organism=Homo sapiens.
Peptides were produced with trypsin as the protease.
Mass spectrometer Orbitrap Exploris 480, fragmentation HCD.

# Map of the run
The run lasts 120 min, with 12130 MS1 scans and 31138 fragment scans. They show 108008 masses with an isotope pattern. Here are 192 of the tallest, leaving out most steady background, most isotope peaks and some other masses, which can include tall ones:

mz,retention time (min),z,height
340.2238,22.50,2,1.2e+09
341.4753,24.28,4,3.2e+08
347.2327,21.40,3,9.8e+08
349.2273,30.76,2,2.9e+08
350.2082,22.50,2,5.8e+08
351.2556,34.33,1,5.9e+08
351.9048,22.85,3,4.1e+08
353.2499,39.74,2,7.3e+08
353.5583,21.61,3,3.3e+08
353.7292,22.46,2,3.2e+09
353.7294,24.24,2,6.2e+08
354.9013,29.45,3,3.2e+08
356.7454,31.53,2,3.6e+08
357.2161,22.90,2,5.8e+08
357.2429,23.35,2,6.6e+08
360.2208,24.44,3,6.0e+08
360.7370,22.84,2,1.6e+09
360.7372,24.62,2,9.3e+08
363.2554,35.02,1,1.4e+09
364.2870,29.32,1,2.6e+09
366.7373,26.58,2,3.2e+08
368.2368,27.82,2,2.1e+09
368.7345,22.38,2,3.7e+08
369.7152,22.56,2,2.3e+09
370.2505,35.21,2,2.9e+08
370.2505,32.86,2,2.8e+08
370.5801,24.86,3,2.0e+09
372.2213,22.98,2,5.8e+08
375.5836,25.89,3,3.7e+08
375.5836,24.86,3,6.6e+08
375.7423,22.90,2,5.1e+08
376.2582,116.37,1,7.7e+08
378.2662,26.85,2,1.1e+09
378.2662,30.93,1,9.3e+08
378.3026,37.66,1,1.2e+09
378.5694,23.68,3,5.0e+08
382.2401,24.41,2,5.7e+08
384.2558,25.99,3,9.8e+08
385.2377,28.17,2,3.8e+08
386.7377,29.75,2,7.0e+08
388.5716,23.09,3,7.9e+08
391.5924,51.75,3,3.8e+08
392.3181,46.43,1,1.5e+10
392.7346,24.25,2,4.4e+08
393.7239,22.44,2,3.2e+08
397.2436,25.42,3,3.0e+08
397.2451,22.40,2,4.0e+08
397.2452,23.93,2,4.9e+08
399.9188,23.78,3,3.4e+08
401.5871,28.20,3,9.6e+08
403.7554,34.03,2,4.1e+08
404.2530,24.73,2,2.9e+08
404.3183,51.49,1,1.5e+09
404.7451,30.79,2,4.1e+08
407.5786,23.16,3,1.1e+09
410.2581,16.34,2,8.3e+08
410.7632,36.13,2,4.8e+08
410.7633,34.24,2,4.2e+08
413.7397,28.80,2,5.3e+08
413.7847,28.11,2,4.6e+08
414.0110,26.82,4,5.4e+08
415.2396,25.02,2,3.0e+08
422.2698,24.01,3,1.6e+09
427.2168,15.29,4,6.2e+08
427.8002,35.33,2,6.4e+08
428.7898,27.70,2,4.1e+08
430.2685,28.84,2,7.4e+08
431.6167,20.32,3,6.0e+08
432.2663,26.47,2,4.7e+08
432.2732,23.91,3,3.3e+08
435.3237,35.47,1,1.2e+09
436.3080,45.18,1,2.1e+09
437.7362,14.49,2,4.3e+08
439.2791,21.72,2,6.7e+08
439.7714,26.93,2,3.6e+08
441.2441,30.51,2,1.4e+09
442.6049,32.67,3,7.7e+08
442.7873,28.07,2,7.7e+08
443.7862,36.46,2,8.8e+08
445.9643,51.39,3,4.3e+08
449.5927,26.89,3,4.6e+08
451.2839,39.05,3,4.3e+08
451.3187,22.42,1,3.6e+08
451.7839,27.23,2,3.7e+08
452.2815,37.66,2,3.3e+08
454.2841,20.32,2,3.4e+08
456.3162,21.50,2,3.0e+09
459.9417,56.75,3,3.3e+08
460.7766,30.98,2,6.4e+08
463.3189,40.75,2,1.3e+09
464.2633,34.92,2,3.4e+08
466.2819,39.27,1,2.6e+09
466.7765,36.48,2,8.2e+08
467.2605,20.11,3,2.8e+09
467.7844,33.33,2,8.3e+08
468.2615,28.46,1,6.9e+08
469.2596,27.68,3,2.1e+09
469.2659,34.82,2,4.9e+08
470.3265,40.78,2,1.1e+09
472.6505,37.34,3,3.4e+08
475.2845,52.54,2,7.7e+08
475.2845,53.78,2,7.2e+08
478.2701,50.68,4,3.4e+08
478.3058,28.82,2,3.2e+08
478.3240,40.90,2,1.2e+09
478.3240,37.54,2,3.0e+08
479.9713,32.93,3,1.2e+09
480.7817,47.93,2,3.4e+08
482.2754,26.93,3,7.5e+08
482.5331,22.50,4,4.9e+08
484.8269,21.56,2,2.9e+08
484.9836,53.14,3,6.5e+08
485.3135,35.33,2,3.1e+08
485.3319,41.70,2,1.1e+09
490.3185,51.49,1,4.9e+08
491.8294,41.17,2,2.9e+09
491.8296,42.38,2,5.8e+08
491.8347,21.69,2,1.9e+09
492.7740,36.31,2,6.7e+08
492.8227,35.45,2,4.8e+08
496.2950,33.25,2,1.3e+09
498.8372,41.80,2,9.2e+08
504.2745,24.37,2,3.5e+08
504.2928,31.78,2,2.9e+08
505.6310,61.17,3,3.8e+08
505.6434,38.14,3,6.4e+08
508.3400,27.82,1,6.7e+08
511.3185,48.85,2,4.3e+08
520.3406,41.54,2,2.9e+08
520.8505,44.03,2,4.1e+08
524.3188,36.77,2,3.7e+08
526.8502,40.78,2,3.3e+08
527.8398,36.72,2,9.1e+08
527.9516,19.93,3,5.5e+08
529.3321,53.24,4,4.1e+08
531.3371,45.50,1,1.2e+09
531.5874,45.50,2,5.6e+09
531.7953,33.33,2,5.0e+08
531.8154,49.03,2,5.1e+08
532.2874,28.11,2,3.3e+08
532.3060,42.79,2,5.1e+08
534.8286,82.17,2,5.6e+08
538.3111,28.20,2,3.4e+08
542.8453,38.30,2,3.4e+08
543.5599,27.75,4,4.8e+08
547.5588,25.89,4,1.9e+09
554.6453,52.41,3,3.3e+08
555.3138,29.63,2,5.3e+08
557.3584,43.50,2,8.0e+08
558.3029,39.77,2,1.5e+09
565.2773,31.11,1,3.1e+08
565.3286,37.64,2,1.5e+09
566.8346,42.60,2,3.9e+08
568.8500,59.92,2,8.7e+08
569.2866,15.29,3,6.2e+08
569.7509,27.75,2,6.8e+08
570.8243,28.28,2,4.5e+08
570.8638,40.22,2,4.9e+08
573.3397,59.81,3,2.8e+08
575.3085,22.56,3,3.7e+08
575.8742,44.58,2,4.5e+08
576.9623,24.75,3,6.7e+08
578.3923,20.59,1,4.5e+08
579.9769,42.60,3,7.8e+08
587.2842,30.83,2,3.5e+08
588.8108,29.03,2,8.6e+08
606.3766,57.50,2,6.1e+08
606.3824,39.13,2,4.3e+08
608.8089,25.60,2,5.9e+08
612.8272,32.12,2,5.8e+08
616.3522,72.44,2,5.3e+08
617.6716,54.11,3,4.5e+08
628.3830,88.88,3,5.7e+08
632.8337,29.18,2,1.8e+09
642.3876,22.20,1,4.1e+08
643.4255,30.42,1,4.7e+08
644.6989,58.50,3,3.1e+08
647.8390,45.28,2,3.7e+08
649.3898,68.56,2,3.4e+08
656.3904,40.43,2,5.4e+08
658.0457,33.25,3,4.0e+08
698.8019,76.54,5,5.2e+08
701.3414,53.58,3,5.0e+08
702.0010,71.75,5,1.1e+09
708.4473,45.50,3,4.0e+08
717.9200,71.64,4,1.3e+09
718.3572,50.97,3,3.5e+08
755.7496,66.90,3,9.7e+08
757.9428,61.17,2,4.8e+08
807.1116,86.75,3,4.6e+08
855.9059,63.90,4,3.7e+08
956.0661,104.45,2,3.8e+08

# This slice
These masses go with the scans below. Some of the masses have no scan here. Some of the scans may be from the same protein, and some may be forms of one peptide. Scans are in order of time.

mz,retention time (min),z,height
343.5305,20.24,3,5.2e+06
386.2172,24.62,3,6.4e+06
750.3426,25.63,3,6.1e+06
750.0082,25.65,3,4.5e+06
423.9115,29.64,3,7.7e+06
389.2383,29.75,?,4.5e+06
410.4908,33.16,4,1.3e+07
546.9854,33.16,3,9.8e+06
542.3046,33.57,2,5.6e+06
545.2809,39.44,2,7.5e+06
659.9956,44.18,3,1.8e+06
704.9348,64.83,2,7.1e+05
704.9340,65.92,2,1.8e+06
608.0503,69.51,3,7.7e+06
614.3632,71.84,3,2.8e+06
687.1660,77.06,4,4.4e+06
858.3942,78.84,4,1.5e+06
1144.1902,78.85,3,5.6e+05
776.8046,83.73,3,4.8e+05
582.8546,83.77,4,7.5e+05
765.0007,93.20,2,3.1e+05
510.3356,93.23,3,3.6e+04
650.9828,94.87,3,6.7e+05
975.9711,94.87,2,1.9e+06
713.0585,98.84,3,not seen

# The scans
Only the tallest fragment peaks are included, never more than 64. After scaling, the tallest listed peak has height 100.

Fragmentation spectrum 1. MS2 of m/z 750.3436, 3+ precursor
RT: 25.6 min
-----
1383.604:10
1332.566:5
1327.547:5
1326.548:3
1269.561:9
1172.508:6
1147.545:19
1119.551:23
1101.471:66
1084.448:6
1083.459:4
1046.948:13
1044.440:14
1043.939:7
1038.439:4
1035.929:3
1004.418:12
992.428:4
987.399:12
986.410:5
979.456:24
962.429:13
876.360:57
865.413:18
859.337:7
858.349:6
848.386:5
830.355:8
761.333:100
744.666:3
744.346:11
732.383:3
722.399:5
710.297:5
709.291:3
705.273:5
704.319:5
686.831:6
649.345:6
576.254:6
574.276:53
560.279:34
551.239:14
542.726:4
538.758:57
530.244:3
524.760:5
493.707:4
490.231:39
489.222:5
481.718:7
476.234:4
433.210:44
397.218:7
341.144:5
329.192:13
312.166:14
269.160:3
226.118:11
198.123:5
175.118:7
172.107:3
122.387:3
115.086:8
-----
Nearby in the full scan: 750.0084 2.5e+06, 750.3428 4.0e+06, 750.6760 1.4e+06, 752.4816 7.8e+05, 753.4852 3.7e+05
Peak annotations: y8 (761.333), y11 (1101.471), b6++ (538.758), y9 (876.360), b7++ (574.276), b4++ (433.210), b5++ (490.231), b5 (979.456), a7 (1119.551), b7 (1147.545), b4 (865.413), y11++ (551.239), y3-NH3 (312.166), y3 (329.192), b5-NH3 (962.429), y10 (1004.418), y10-NH3 (987.399), b10++ (744.346), int. PQ (226.118), y14 (1383.604), y13 (1269.561), y1 (175.118), b5-NH3++ (481.718), y9-NH3 (859.337), y5 (576.254), y12 (1172.508), y9-H2O (858.349), b9++ (686.831), y11-NH3 (1084.448), int. PQN[Deamidated] (341.144), a3 (722.399), int. PQ-CO (198.123), y10-H2O (986.410), y4 (489.222), b4-NH3 (848.386), y10-H2O++ (493.707), y11-NH3++ (542.726), y11-H2O (1083.459), b6-NH3++ (530.244), b3-H2O (732.383)
Ranking: {"[TMTpro]-REC[Carbamidomethyl]DNPAPQN[Deamidated]GGASC[Carbamidomethyl]PGR via the M+1 peak": "90%"}

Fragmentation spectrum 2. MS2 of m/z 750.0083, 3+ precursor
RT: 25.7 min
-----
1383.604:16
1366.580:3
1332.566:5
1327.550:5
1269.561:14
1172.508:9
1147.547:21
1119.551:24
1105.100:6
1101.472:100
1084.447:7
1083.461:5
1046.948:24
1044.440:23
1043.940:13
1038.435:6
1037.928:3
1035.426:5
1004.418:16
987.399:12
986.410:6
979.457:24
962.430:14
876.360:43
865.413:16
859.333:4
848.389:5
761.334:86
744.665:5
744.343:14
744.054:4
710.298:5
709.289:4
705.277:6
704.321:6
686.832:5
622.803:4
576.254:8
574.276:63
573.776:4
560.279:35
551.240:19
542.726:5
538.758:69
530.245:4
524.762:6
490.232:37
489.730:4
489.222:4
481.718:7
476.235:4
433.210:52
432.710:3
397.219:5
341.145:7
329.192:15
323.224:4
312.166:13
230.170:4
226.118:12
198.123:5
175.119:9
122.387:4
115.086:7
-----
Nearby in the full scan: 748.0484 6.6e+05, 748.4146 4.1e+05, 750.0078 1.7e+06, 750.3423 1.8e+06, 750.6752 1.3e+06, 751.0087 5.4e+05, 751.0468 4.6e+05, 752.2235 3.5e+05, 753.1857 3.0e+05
Peak annotations: y11 (1101.472), y8 (761.334), b6++ (538.758), b7++ (574.276), b4++ (433.210), y9 (876.360), b5++ (490.232), a7 (1119.551), b5 (979.457), b7 (1147.547), y11++ (551.240), b4 (865.413), y14 (1383.604), y10 (1004.418), y3 (329.192), b5-NH3 (962.430), y13 (1269.561), b10++ (744.343), y3-NH3 (312.166), y10-NH3 (987.399), int. PQ (226.118), y1 (175.119), y12 (1172.508), y5 (576.254), b5-NH3++ (481.718), int. PQN[Deamidated] (341.145), y11-NH3 (1084.447), y10-H2O (986.410), y11-H2O (1083.461), b4-NH3 (848.389), b9++ (686.832), int. PQ-CO (198.123), y11-NH3++ (542.726), b6-NH3++ (530.245), y4 (489.222), y9-NH3 (859.333), b8++ (622.803), y14-NH3 (1366.580)
Ranking: {"[TMTpro]-REC[Carbamidomethyl]DNPAPQN[Deamidated]GGASC[Carbamidomethyl]PGR": "99%"}

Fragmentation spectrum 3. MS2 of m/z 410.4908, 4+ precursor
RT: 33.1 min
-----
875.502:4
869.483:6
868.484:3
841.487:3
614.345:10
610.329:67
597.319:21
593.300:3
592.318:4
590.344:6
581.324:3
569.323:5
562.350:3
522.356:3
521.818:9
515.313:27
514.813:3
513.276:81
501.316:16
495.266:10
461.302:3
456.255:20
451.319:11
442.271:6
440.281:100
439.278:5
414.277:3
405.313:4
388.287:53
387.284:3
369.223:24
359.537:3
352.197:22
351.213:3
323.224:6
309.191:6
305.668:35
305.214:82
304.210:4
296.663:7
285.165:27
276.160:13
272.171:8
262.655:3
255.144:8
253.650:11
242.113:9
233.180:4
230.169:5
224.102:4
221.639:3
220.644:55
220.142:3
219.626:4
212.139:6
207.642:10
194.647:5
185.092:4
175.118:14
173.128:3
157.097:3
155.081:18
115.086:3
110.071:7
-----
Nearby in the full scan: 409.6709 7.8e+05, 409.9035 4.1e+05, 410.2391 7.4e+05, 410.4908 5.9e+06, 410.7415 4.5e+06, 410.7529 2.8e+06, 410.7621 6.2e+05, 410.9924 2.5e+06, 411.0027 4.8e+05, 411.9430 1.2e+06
Peak annotations: a1 (440.281), cleaved tag (305.214), y5 (513.276), y6 (610.329), y6++ (305.668), b3++ (515.313), y3 (369.223), y3-NH3 (352.197), b2 (597.319), y4 (456.255), int. PG (155.081), y1 (175.118), y5-H2O (495.266), int. PGS (242.113), y7++ (521.818), y2-NH3 (255.144), y2 (272.171), y6-H2O++ (296.663), a2 (569.323), y4-H2O++ (219.626), int. SP (185.092), int. PGS-H2O (224.102), y6-H2O (592.318), int. SP-CO (157.097), int. EK[TMTpro] (562.350), y6-NH3 (593.300), y3-H2O (351.213)
Ranking: {"[TMTpro]-YEK[TMTpro]PGSPPR": "99%"}

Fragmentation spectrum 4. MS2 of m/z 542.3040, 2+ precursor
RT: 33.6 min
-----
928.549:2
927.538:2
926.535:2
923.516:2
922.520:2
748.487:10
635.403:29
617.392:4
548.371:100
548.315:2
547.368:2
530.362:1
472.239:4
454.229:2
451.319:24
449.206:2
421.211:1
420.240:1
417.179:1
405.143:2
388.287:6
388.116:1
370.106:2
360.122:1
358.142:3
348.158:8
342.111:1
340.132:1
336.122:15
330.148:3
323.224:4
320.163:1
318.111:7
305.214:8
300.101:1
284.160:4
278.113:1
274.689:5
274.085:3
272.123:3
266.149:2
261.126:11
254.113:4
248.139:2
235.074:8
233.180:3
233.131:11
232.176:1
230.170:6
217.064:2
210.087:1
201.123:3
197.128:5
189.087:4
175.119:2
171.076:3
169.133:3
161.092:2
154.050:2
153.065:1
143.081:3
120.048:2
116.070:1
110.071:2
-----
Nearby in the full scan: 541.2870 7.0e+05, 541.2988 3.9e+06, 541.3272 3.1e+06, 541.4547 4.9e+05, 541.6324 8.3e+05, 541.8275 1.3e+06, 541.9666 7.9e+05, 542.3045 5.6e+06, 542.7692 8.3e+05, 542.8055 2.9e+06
Peak annotations: y2 (548.371), y3 (635.403), y1 (451.319), b3 (336.122), int. M[Oxidation]L (261.126), int. M[Oxidation]L-CO (233.131), y4 (748.487), cleaved tag (305.214), int. SM[Oxidation] (235.074), int. SM[Oxidation]L (348.158), b3-H2O (318.111), b5-CH4SO (472.239), b2 (189.087), y3-H2O (617.392), b3-CH4SO (272.123), b2-H2O (171.076), int. SM[Oxidation]L-H2O (330.148), int. LS (201.123), a2 (161.092), int. SM[Oxidation]-H2O (217.064), b4 (449.206), a4 (421.211), y2-H2O (530.362)
Ranking: {"TSM[Oxidation]LSPK[TMTpro]": "99%"}

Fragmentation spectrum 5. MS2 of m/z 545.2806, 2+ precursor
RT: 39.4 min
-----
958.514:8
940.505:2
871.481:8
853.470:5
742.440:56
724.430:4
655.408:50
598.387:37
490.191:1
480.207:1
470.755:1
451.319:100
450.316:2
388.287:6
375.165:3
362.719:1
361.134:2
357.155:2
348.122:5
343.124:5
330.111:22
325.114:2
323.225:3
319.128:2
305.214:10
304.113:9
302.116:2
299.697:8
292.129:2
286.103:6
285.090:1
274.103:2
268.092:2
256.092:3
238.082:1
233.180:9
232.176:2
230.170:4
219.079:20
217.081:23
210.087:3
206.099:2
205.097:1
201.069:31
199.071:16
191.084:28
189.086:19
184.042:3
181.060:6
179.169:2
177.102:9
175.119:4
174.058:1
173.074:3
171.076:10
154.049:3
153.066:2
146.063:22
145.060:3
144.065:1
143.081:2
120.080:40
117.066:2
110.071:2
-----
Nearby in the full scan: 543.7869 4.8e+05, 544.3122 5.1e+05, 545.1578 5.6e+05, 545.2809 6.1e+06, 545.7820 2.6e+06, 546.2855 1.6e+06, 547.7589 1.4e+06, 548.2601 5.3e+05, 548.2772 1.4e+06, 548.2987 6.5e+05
Peak annotations: y1 (451.319), y4 (742.440), y3 (655.408), F immonium (120.080), y2 (598.387), b2-H2O (201.069), a2 (191.084), int. SE (217.081), b3-H2O (330.111), b2 (219.079), int. SE-CO (189.086), int. SE-H2O (199.071), cleaved tag (305.214), int. GF-CO (177.102), int. SES (304.113), y5 (871.481), y6 (958.514), int. SES-H2O (286.103), y5-H2O (853.470), b3 (348.122), y4-H2O (724.430), int. ESG-H2O (256.092), int. SG (145.060), int. SG-CO (117.066), int. SGF (292.129), y6-H2O (940.505), int. SESG (361.134), int. ESG (274.103), int. GF (205.097), y4-H2O++ (362.719), y6-H2O++ (470.755)
Ranking: {"MSESGFK[TMTpro]": "99%"}

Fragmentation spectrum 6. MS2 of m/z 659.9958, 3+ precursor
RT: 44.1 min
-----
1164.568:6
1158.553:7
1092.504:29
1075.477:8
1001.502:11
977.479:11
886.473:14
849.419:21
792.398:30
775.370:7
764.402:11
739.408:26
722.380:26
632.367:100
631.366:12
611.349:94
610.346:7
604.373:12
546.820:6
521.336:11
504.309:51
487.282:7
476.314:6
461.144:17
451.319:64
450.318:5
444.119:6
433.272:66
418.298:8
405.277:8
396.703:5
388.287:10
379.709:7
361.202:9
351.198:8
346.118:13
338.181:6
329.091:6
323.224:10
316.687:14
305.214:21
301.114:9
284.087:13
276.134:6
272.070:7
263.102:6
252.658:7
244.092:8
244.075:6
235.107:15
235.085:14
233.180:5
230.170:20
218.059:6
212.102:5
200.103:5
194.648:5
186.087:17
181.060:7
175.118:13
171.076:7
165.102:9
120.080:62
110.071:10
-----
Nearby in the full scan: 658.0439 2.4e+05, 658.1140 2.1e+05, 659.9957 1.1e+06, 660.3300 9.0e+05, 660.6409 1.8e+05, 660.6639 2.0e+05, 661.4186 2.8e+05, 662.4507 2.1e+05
Peak annotations: b3 (632.367), y2 (611.349), b1 (433.272), y1 (451.319), F immonium (120.080), b2 (504.309), b4 (792.398), b7 (1092.504), y3-NH3 (722.380), y3 (739.408), b5 (849.419), cleaved tag (305.214), int. C[Carbamidomethyl]GQD (461.144), int. GQ (186.087), int. DF-CO (235.107), y4 (886.473), int. QC[Carbamidomethyl]G (346.118), a3 (604.373), y5 (1001.502), b6 (977.479), a4 (764.402), int. GQD (301.114), a1 (405.277), int. QD (244.092), b7-NH3 (1075.477), b4-NH3 (775.370), b2-NH3 (487.282), int. C[Carbamidomethyl]G (218.059), int. DF (263.102), int. FQ (276.134), a2 (476.314), int. AQ (200.103)
Ranking: {"[TMTpro]-QAQC[Carbamidomethyl]GQDFQC[Carbamidomethyl]K[TMTpro]": "99%"}

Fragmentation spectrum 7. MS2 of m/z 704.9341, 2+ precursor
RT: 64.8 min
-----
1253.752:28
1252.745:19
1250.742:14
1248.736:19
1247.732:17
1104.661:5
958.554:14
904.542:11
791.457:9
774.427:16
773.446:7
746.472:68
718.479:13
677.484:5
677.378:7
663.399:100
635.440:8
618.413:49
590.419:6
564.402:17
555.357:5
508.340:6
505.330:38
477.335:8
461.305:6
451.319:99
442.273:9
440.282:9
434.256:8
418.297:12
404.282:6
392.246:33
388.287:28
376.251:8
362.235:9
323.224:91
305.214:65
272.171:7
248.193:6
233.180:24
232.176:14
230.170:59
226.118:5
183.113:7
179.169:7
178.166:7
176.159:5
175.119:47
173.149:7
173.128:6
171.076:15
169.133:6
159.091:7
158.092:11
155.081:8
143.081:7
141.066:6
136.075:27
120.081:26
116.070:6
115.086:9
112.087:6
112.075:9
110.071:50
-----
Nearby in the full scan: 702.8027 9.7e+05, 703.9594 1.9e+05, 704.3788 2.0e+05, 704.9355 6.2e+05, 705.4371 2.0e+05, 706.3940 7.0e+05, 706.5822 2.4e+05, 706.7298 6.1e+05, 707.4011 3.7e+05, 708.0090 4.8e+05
Peak annotations: y3 (663.399), y1 (451.319), b4 (746.472), cleaved tag (305.214), b3 (618.413), b2 (505.330), b1 (392.246), y4-NH3 (774.427), b6 (958.554), a4 (718.479), y5 (904.542), y4 (791.457), a2 (477.335), y4-H2O (773.446), a3 (590.419)
Ranking: {"[TMTpro]-SLLQPN[Deamidated]K[TMTpro]": "98%"}

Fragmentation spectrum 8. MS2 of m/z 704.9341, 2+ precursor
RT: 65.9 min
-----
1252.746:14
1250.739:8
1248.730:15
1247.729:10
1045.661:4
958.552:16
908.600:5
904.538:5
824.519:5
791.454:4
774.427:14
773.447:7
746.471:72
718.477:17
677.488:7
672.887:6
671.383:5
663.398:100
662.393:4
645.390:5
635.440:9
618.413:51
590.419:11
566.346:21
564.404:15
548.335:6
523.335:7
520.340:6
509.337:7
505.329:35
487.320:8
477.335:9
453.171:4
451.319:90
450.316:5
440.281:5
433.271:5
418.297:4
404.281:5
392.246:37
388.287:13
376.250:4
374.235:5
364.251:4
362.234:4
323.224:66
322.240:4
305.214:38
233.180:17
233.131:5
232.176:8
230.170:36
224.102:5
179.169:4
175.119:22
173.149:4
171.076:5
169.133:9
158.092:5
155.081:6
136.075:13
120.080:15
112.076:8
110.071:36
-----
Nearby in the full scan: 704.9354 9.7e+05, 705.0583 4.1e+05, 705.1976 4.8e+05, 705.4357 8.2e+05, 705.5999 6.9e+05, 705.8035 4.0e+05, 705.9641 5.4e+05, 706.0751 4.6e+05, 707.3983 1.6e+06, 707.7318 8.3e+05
Same precursor as scan 7. Shared peaks include that scan's b2, b3, b4, b6, y1, y3, y4 and y5.
Peak annotations: y3 (663.398), y1 (451.319), b4 (746.471), b3 (618.413), cleaved tag (305.214), b1 (392.246), b2 (505.329), y2 (566.346), a4 (718.477), b6 (958.552), y4-NH3 (774.427), a3 (590.419), a2 (477.335), b2-H2O (487.320), y4-H2O (773.447), y2-H2O (548.335), y5 (904.538), y3-H2O (645.390), y4 (791.454), a1 (364.251)
Ranking: {"[TMTpro]-SLLQPN[Deamidated]K[TMTpro]": "99%"}

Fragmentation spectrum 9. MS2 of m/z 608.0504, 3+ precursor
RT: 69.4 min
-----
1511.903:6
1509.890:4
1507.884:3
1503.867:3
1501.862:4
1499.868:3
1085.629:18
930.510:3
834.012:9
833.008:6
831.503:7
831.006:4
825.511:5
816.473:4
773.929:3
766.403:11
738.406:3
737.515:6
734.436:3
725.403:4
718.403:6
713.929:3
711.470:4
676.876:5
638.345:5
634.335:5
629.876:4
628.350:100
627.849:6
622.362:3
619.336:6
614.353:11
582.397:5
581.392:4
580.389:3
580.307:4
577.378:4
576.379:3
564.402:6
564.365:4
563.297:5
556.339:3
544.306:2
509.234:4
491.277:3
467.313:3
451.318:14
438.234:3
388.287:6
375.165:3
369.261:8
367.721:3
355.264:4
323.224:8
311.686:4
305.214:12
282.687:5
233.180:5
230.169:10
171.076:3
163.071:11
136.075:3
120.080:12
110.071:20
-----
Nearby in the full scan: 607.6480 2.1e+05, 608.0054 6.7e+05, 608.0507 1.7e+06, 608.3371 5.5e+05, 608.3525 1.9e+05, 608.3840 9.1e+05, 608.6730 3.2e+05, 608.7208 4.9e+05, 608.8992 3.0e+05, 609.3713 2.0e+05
Peak annotations: y6 (1085.629), y1 (451.318), F immonium (120.080), cleaved tag (305.214), b1++ (369.261), y2 (564.402), b1 (737.515), y4 (825.511), y3 (711.470), b5++ (629.876), b4++ (556.339), Y immonium (136.075)
Ranking: {"[TMTpro]-K[TMTpro]PYNFLK[TMTpro]": "98%"}

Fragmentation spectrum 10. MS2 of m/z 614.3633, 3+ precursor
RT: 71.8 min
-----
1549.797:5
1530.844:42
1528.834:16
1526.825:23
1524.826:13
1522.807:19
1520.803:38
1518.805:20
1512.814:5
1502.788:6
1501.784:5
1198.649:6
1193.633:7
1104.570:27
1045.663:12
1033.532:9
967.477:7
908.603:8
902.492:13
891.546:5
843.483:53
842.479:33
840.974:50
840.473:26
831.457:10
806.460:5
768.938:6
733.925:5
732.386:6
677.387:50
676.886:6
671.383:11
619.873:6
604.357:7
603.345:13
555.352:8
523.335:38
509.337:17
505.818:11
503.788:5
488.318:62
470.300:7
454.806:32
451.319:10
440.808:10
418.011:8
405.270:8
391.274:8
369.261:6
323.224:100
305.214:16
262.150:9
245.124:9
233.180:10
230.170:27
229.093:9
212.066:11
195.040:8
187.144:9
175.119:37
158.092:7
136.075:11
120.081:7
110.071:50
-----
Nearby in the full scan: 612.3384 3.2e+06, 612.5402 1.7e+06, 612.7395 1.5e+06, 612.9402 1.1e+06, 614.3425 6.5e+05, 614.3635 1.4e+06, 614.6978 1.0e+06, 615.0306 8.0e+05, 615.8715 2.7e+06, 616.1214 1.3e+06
Peak annotations: y4 (488.318), b7++ (677.387), y1 (175.119), y10 (1104.570), cleaved tag (305.214), y5 (603.345), y8 (902.492), b4++ (505.818), y7 (831.457), y9 (1033.532), y2 (262.150), y2-NH3 (245.124), b5++ (555.352), b3++ (470.300), y1-NH3 (158.092), y6 (732.386), b6++ (619.873), b1++ (369.261), b8++ (733.925)
Ranking: {"[TMTpro]-K[TMTpro]AMAVEDIISR": "99%"}

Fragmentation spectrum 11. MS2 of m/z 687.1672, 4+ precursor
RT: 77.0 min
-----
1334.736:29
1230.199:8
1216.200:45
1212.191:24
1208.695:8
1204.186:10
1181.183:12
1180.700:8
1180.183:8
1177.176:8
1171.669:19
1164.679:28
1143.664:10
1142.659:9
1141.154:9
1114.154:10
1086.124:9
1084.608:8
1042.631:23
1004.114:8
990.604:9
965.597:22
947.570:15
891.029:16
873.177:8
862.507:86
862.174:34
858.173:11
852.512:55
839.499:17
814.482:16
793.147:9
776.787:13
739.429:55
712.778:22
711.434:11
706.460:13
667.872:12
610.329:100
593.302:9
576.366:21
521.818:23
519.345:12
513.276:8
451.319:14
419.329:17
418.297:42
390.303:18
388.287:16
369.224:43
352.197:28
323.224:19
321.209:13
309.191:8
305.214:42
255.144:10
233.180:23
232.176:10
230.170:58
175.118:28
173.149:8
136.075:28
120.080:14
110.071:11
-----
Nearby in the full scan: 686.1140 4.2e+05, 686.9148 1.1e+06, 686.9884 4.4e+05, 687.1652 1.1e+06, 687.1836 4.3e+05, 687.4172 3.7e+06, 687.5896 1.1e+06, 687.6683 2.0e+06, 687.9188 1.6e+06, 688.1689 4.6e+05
Peak annotations: none made
Ranking: no confident match

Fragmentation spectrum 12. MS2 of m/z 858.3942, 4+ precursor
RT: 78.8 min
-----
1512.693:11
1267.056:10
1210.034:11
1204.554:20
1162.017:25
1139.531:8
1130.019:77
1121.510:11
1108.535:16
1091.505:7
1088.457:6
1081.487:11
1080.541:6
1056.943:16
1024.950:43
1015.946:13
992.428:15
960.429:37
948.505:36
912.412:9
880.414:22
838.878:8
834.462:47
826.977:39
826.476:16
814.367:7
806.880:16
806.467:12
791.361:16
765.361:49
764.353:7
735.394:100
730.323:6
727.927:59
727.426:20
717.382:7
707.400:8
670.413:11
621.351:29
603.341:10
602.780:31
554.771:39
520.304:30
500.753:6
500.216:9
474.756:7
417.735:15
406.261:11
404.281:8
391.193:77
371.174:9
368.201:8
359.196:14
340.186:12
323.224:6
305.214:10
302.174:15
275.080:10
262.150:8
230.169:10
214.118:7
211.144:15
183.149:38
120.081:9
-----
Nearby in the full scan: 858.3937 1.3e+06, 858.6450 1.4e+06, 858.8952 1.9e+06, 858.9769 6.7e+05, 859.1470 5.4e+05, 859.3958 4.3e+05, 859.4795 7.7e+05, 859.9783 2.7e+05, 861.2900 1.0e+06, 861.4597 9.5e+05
Peak annotations: b4 (735.394), y3 (391.193), y19-CH4SO++ (1130.019), y13++ (765.361), b5 (834.462), y17-CH4SO++ (1024.950), int. PI-CO (183.149), y16-CH4SO++ (960.429), b6 (948.505), y10++ (602.780), b2 (520.304), b3 (621.351), y19++ (1162.017), y15-CH4SO++ (880.414), y10 (1204.554), y14-CH4SO++ (806.880), y6 (791.361), b7 (1108.535), y17++ (1056.943), int. PI (211.144), y16++ (992.428), int. PIE (340.186), a5 (806.467), b1 (406.261), y13-NH3 (1512.693), b3-H2O (603.341), int. NC[Carbamidomethyl] (275.080), cleaved tag (305.214), int. C[Carbamidomethyl]PIE (500.216), int. C[Carbamidomethyl]PI (371.174), F immonium (120.081), y15++ (912.412), a4 (707.400), y14++ (838.878), b4-H2O (717.382), int. NV (214.118), b7-NH3 (1091.505), a7 (1080.541), y9-NH3 (1088.457)
Ranking: {"[TMTpro]-TNTNVNC[Carbamidomethyl]PIEC[Carbamidomethyl]FM[Oxidation]PLDVQADREDSRE": "99%"}

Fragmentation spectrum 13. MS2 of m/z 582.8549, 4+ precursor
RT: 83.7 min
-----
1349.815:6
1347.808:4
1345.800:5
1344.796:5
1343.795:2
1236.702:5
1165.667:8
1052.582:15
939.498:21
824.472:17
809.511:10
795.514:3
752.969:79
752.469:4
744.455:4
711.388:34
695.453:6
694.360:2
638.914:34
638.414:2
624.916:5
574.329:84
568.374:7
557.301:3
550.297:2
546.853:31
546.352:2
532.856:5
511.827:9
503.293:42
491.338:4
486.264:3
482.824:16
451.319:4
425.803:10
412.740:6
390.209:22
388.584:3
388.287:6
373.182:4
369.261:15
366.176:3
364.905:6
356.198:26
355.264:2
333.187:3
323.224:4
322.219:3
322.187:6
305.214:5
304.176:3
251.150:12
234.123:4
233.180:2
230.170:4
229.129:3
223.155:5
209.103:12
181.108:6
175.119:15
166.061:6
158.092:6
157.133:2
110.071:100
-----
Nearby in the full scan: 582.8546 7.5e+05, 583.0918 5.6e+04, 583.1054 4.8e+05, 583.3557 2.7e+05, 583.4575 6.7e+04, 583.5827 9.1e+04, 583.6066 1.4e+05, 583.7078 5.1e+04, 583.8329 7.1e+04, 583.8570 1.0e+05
Peak annotations: H immonium (110.071), y6 (574.329), b8++ (752.969), y5 (503.293), y7 (711.388), b6++ (638.914), b4++ (546.853), y7++ (356.198), y4 (390.209), y9 (939.498), y8 (824.472), b3++ (482.824), y10 (1052.582), b1++ (369.261), y1 (175.119), int. LH (251.150), int. HA (209.103), b9++ (809.511), b2++ (425.803), y11 (1165.667), y1-NH3 (158.092), int. HA-CO (181.108), b7++ (695.453), int. LHA (322.187), y8++ (412.740), y12 (1236.702), cleaved tag (305.214), int. LH-CO (223.155), b8-NH3++ (744.455), y4-NH3 (373.182), y5-NH3 (486.264), y2-NH3 (229.129), y6-NH3 (557.301), int. DLH (366.176), y3 (333.187), y7-NH3 (694.360)
Ranking: {"[TMTpro]-K[TMTpro]LNQALLDLHALGSAR": "99%"}

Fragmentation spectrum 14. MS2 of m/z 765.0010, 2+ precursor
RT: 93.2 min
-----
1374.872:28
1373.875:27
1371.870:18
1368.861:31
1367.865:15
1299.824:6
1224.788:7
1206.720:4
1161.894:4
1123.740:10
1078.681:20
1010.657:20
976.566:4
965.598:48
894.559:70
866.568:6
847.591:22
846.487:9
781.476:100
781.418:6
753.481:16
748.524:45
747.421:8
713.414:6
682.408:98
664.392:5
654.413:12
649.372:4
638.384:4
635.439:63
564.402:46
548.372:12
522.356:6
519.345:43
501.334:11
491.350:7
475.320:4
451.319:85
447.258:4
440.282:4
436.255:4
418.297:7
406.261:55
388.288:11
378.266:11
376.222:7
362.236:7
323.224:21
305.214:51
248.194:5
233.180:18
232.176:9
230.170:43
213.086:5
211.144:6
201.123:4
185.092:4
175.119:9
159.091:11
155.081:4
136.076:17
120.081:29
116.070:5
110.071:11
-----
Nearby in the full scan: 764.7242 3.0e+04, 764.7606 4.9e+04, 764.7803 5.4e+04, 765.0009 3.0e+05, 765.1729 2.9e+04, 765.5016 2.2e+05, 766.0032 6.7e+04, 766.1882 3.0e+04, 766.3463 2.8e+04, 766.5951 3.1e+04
Peak annotations: b4 (781.476), b3 (682.408), y1 (451.319), b5 (894.559), y3 (635.439), b1 (406.261), cleaved tag (305.214), b6 (965.598), y2 (564.402), y4 (748.524), b2 (519.345), y5 (847.591), y6 (1010.657), b7 (1078.681), Y immonium (136.076), a4 (753.481), a3 (654.413), b2-H2O (501.334), a1 (378.266), y7 (1123.740), int. IYV (376.222), a2 (491.350), a5 (866.568), b3-H2O (664.392), int. YVIA (447.258)
Ranking: {"[TMTpro]-TIYVIALK[TMTpro]": "99%"}

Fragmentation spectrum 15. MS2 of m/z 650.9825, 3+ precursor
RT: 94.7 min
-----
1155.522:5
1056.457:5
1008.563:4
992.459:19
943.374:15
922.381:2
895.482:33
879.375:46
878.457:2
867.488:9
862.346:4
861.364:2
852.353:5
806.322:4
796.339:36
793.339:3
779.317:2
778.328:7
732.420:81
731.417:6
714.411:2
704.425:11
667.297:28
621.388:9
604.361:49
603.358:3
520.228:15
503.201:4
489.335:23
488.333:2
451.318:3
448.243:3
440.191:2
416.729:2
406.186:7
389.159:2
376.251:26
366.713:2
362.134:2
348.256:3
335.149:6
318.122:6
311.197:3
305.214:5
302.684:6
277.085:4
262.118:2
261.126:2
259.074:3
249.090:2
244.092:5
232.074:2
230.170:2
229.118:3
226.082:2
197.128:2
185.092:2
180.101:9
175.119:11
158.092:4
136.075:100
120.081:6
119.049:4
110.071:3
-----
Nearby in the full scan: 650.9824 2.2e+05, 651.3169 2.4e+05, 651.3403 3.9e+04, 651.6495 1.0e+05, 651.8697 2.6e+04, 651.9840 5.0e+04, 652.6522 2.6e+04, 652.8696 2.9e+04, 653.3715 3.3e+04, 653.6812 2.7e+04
Peak annotations: Y immonium (136.075), b4 (732.420), b3 (604.361), y7-CH4SO (879.375), y6 (796.339), b5 (895.482), y5 (667.297), b1 (376.251), b2 (489.335), y8-CH4SO (992.459), y4 (520.228), y7 (943.374), y1 (175.119), a4 (704.425), a5 (867.488), y3 (406.186), y6-H2O (778.328), F immonium (120.081), y2-NH3 (318.122), y2 (335.149), cleaved tag (305.214), y9-CH4SO (1155.522), int. DQ (244.092), y8 (1056.457), int. M[Oxidation]E (277.085), y1-NH3 (158.092), y4-NH3 (503.201), b6 (1008.563), int. LD (229.118), int. M[Oxidation]E-H2O (259.074), a1 (348.256), b5-NH3 (878.457), y3-NH3 (389.159), y6-NH3 (779.317), int. M[Oxidation]E-CO (249.090), int. FN (262.118), int. AC[Carbamidomethyl] (232.074), int. LM[Oxidation] (261.126), b4-H2O (714.411)
Ranking: {"[TMTpro]-ALDQYLM[Oxidation]EFNAC[Carbamidomethyl]R": "99%"}

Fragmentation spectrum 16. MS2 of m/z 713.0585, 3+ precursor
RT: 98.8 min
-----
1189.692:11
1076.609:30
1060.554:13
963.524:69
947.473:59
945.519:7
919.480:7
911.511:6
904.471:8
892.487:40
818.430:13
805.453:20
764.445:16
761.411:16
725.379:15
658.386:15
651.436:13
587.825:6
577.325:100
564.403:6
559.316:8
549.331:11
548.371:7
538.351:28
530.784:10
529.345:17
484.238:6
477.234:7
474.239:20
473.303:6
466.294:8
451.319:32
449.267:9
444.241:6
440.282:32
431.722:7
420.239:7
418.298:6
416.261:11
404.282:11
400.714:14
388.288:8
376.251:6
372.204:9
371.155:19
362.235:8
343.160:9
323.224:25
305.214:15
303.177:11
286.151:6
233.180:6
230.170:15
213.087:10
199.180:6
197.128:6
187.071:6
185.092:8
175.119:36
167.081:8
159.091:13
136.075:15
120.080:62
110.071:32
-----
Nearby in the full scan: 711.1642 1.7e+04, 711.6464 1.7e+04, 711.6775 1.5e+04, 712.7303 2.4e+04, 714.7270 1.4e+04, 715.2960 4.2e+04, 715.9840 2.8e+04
Peak annotations: b3 (577.325), y8 (963.524), F immonium (120.080), b7 (947.473), y7 (892.487), y1 (175.119), y9 (1076.609), y6 (805.453), int. PSGE (371.155), y4 (529.345), b5 (761.411), cleaved tag (305.214), y5 (658.386), b6 (818.430), b8 (1060.554), a3 (549.331), y2 (303.177), y10 (1189.692), y3 (416.261), b2 (449.267), int. PS-H2O (167.081), b1 (362.235), b3-H2O (559.316), int. PS (185.092), a7 (919.480), y8-H2O (945.519), int. SFEL (477.234), int. PSGEL (484.238), y2-NH3 (286.151), int. GE (187.071)
Ranking: {"[TMTpro]-GSQPSGELLASFELIQR via the M+1 peak": "99%"}

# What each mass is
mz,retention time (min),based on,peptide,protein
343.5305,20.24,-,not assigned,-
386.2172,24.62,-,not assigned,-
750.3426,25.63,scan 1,[TMTpro]-REC[Carbamidomethyl]DNPAPQN[Deamidated]GGASC[Carbamidomethyl]PGR via the M+1 peak,C8A
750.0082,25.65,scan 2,[TMTpro]-REC[Carbamidomethyl]DNPAPQN[Deamidated]GGASC[Carbamidomethyl]PGR,C8A
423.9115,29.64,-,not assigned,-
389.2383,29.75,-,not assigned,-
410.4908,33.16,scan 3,[TMTpro]-YEK[TMTpro]PGSPPR,FN1
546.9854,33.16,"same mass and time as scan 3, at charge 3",[TMTpro]-YEK[TMTpro]PGSPPR,FN1
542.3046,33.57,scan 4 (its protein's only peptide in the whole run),TSM[Oxidation]LSPK[TMTpro],VPS35 (rests on one peptide)
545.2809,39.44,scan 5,MSESGFK[TMTpro],FN1
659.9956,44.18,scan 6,[TMTpro]-QAQC[Carbamidomethyl]GQDFQC[Carbamidomethyl]K[TMTpro],C8A
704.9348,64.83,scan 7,[TMTpro]-SLLQPN[Deamidated]K[TMTpro],C8A
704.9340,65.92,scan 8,[TMTpro]-SLLQPN[Deamidated]K[TMTpro],C8A
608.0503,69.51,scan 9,[TMTpro]-K[TMTpro]PYNFLK[TMTpro],C8A
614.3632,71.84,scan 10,[TMTpro]-K[TMTpro]AMAVEDIISR,C8A
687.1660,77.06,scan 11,not assigned,-
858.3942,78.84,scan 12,[TMTpro]-TNTNVNC[Carbamidomethyl]PIEC[Carbamidomethyl]FM[Oxidation]PLDVQADREDSRE,FN1
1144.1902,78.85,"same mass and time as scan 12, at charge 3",[TMTpro]-TNTNVNC[Carbamidomethyl]PIEC[Carbamidomethyl]FM[Oxidation]PLDVQADREDSRE,FN1
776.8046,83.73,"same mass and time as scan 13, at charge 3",[TMTpro]-K[TMTpro]LNQALLDLHALGSAR,FTL
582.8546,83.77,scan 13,[TMTpro]-K[TMTpro]LNQALLDLHALGSAR,FTL
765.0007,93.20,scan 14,[TMTpro]-TIYVIALK[TMTpro],FN1
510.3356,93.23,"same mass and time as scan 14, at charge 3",[TMTpro]-TIYVIALK[TMTpro],FN1
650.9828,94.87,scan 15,[TMTpro]-ALDQYLM[Oxidation]EFNAC[Carbamidomethyl]R,C8A
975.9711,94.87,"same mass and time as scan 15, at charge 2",[TMTpro]-ALDQYLM[Oxidation]EFNAC[Carbamidomethyl]R,C8A
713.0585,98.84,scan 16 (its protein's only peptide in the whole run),[TMTpro]-GSQPSGELLASFELIQR via the M+1 peak,DYSF (rests on one peptide)

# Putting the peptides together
- Scans 1, 2, 6, 7, 8, 9, 10 and 15: 6 peptides of Complement component C8 alpha chain (C8A, P07357). These scans cover residues 62-68, 93-103, 208-214, 412-422, 486-498 and 560-577 of its 584 residues.
- Scans 3, 5, 12 and 14: 4 peptides of Fibronectin (FN1, P02751). These scans cover residues 2028-2036, 2061-2068, 2315-2321 and 2452-2477 of its 2477 residues.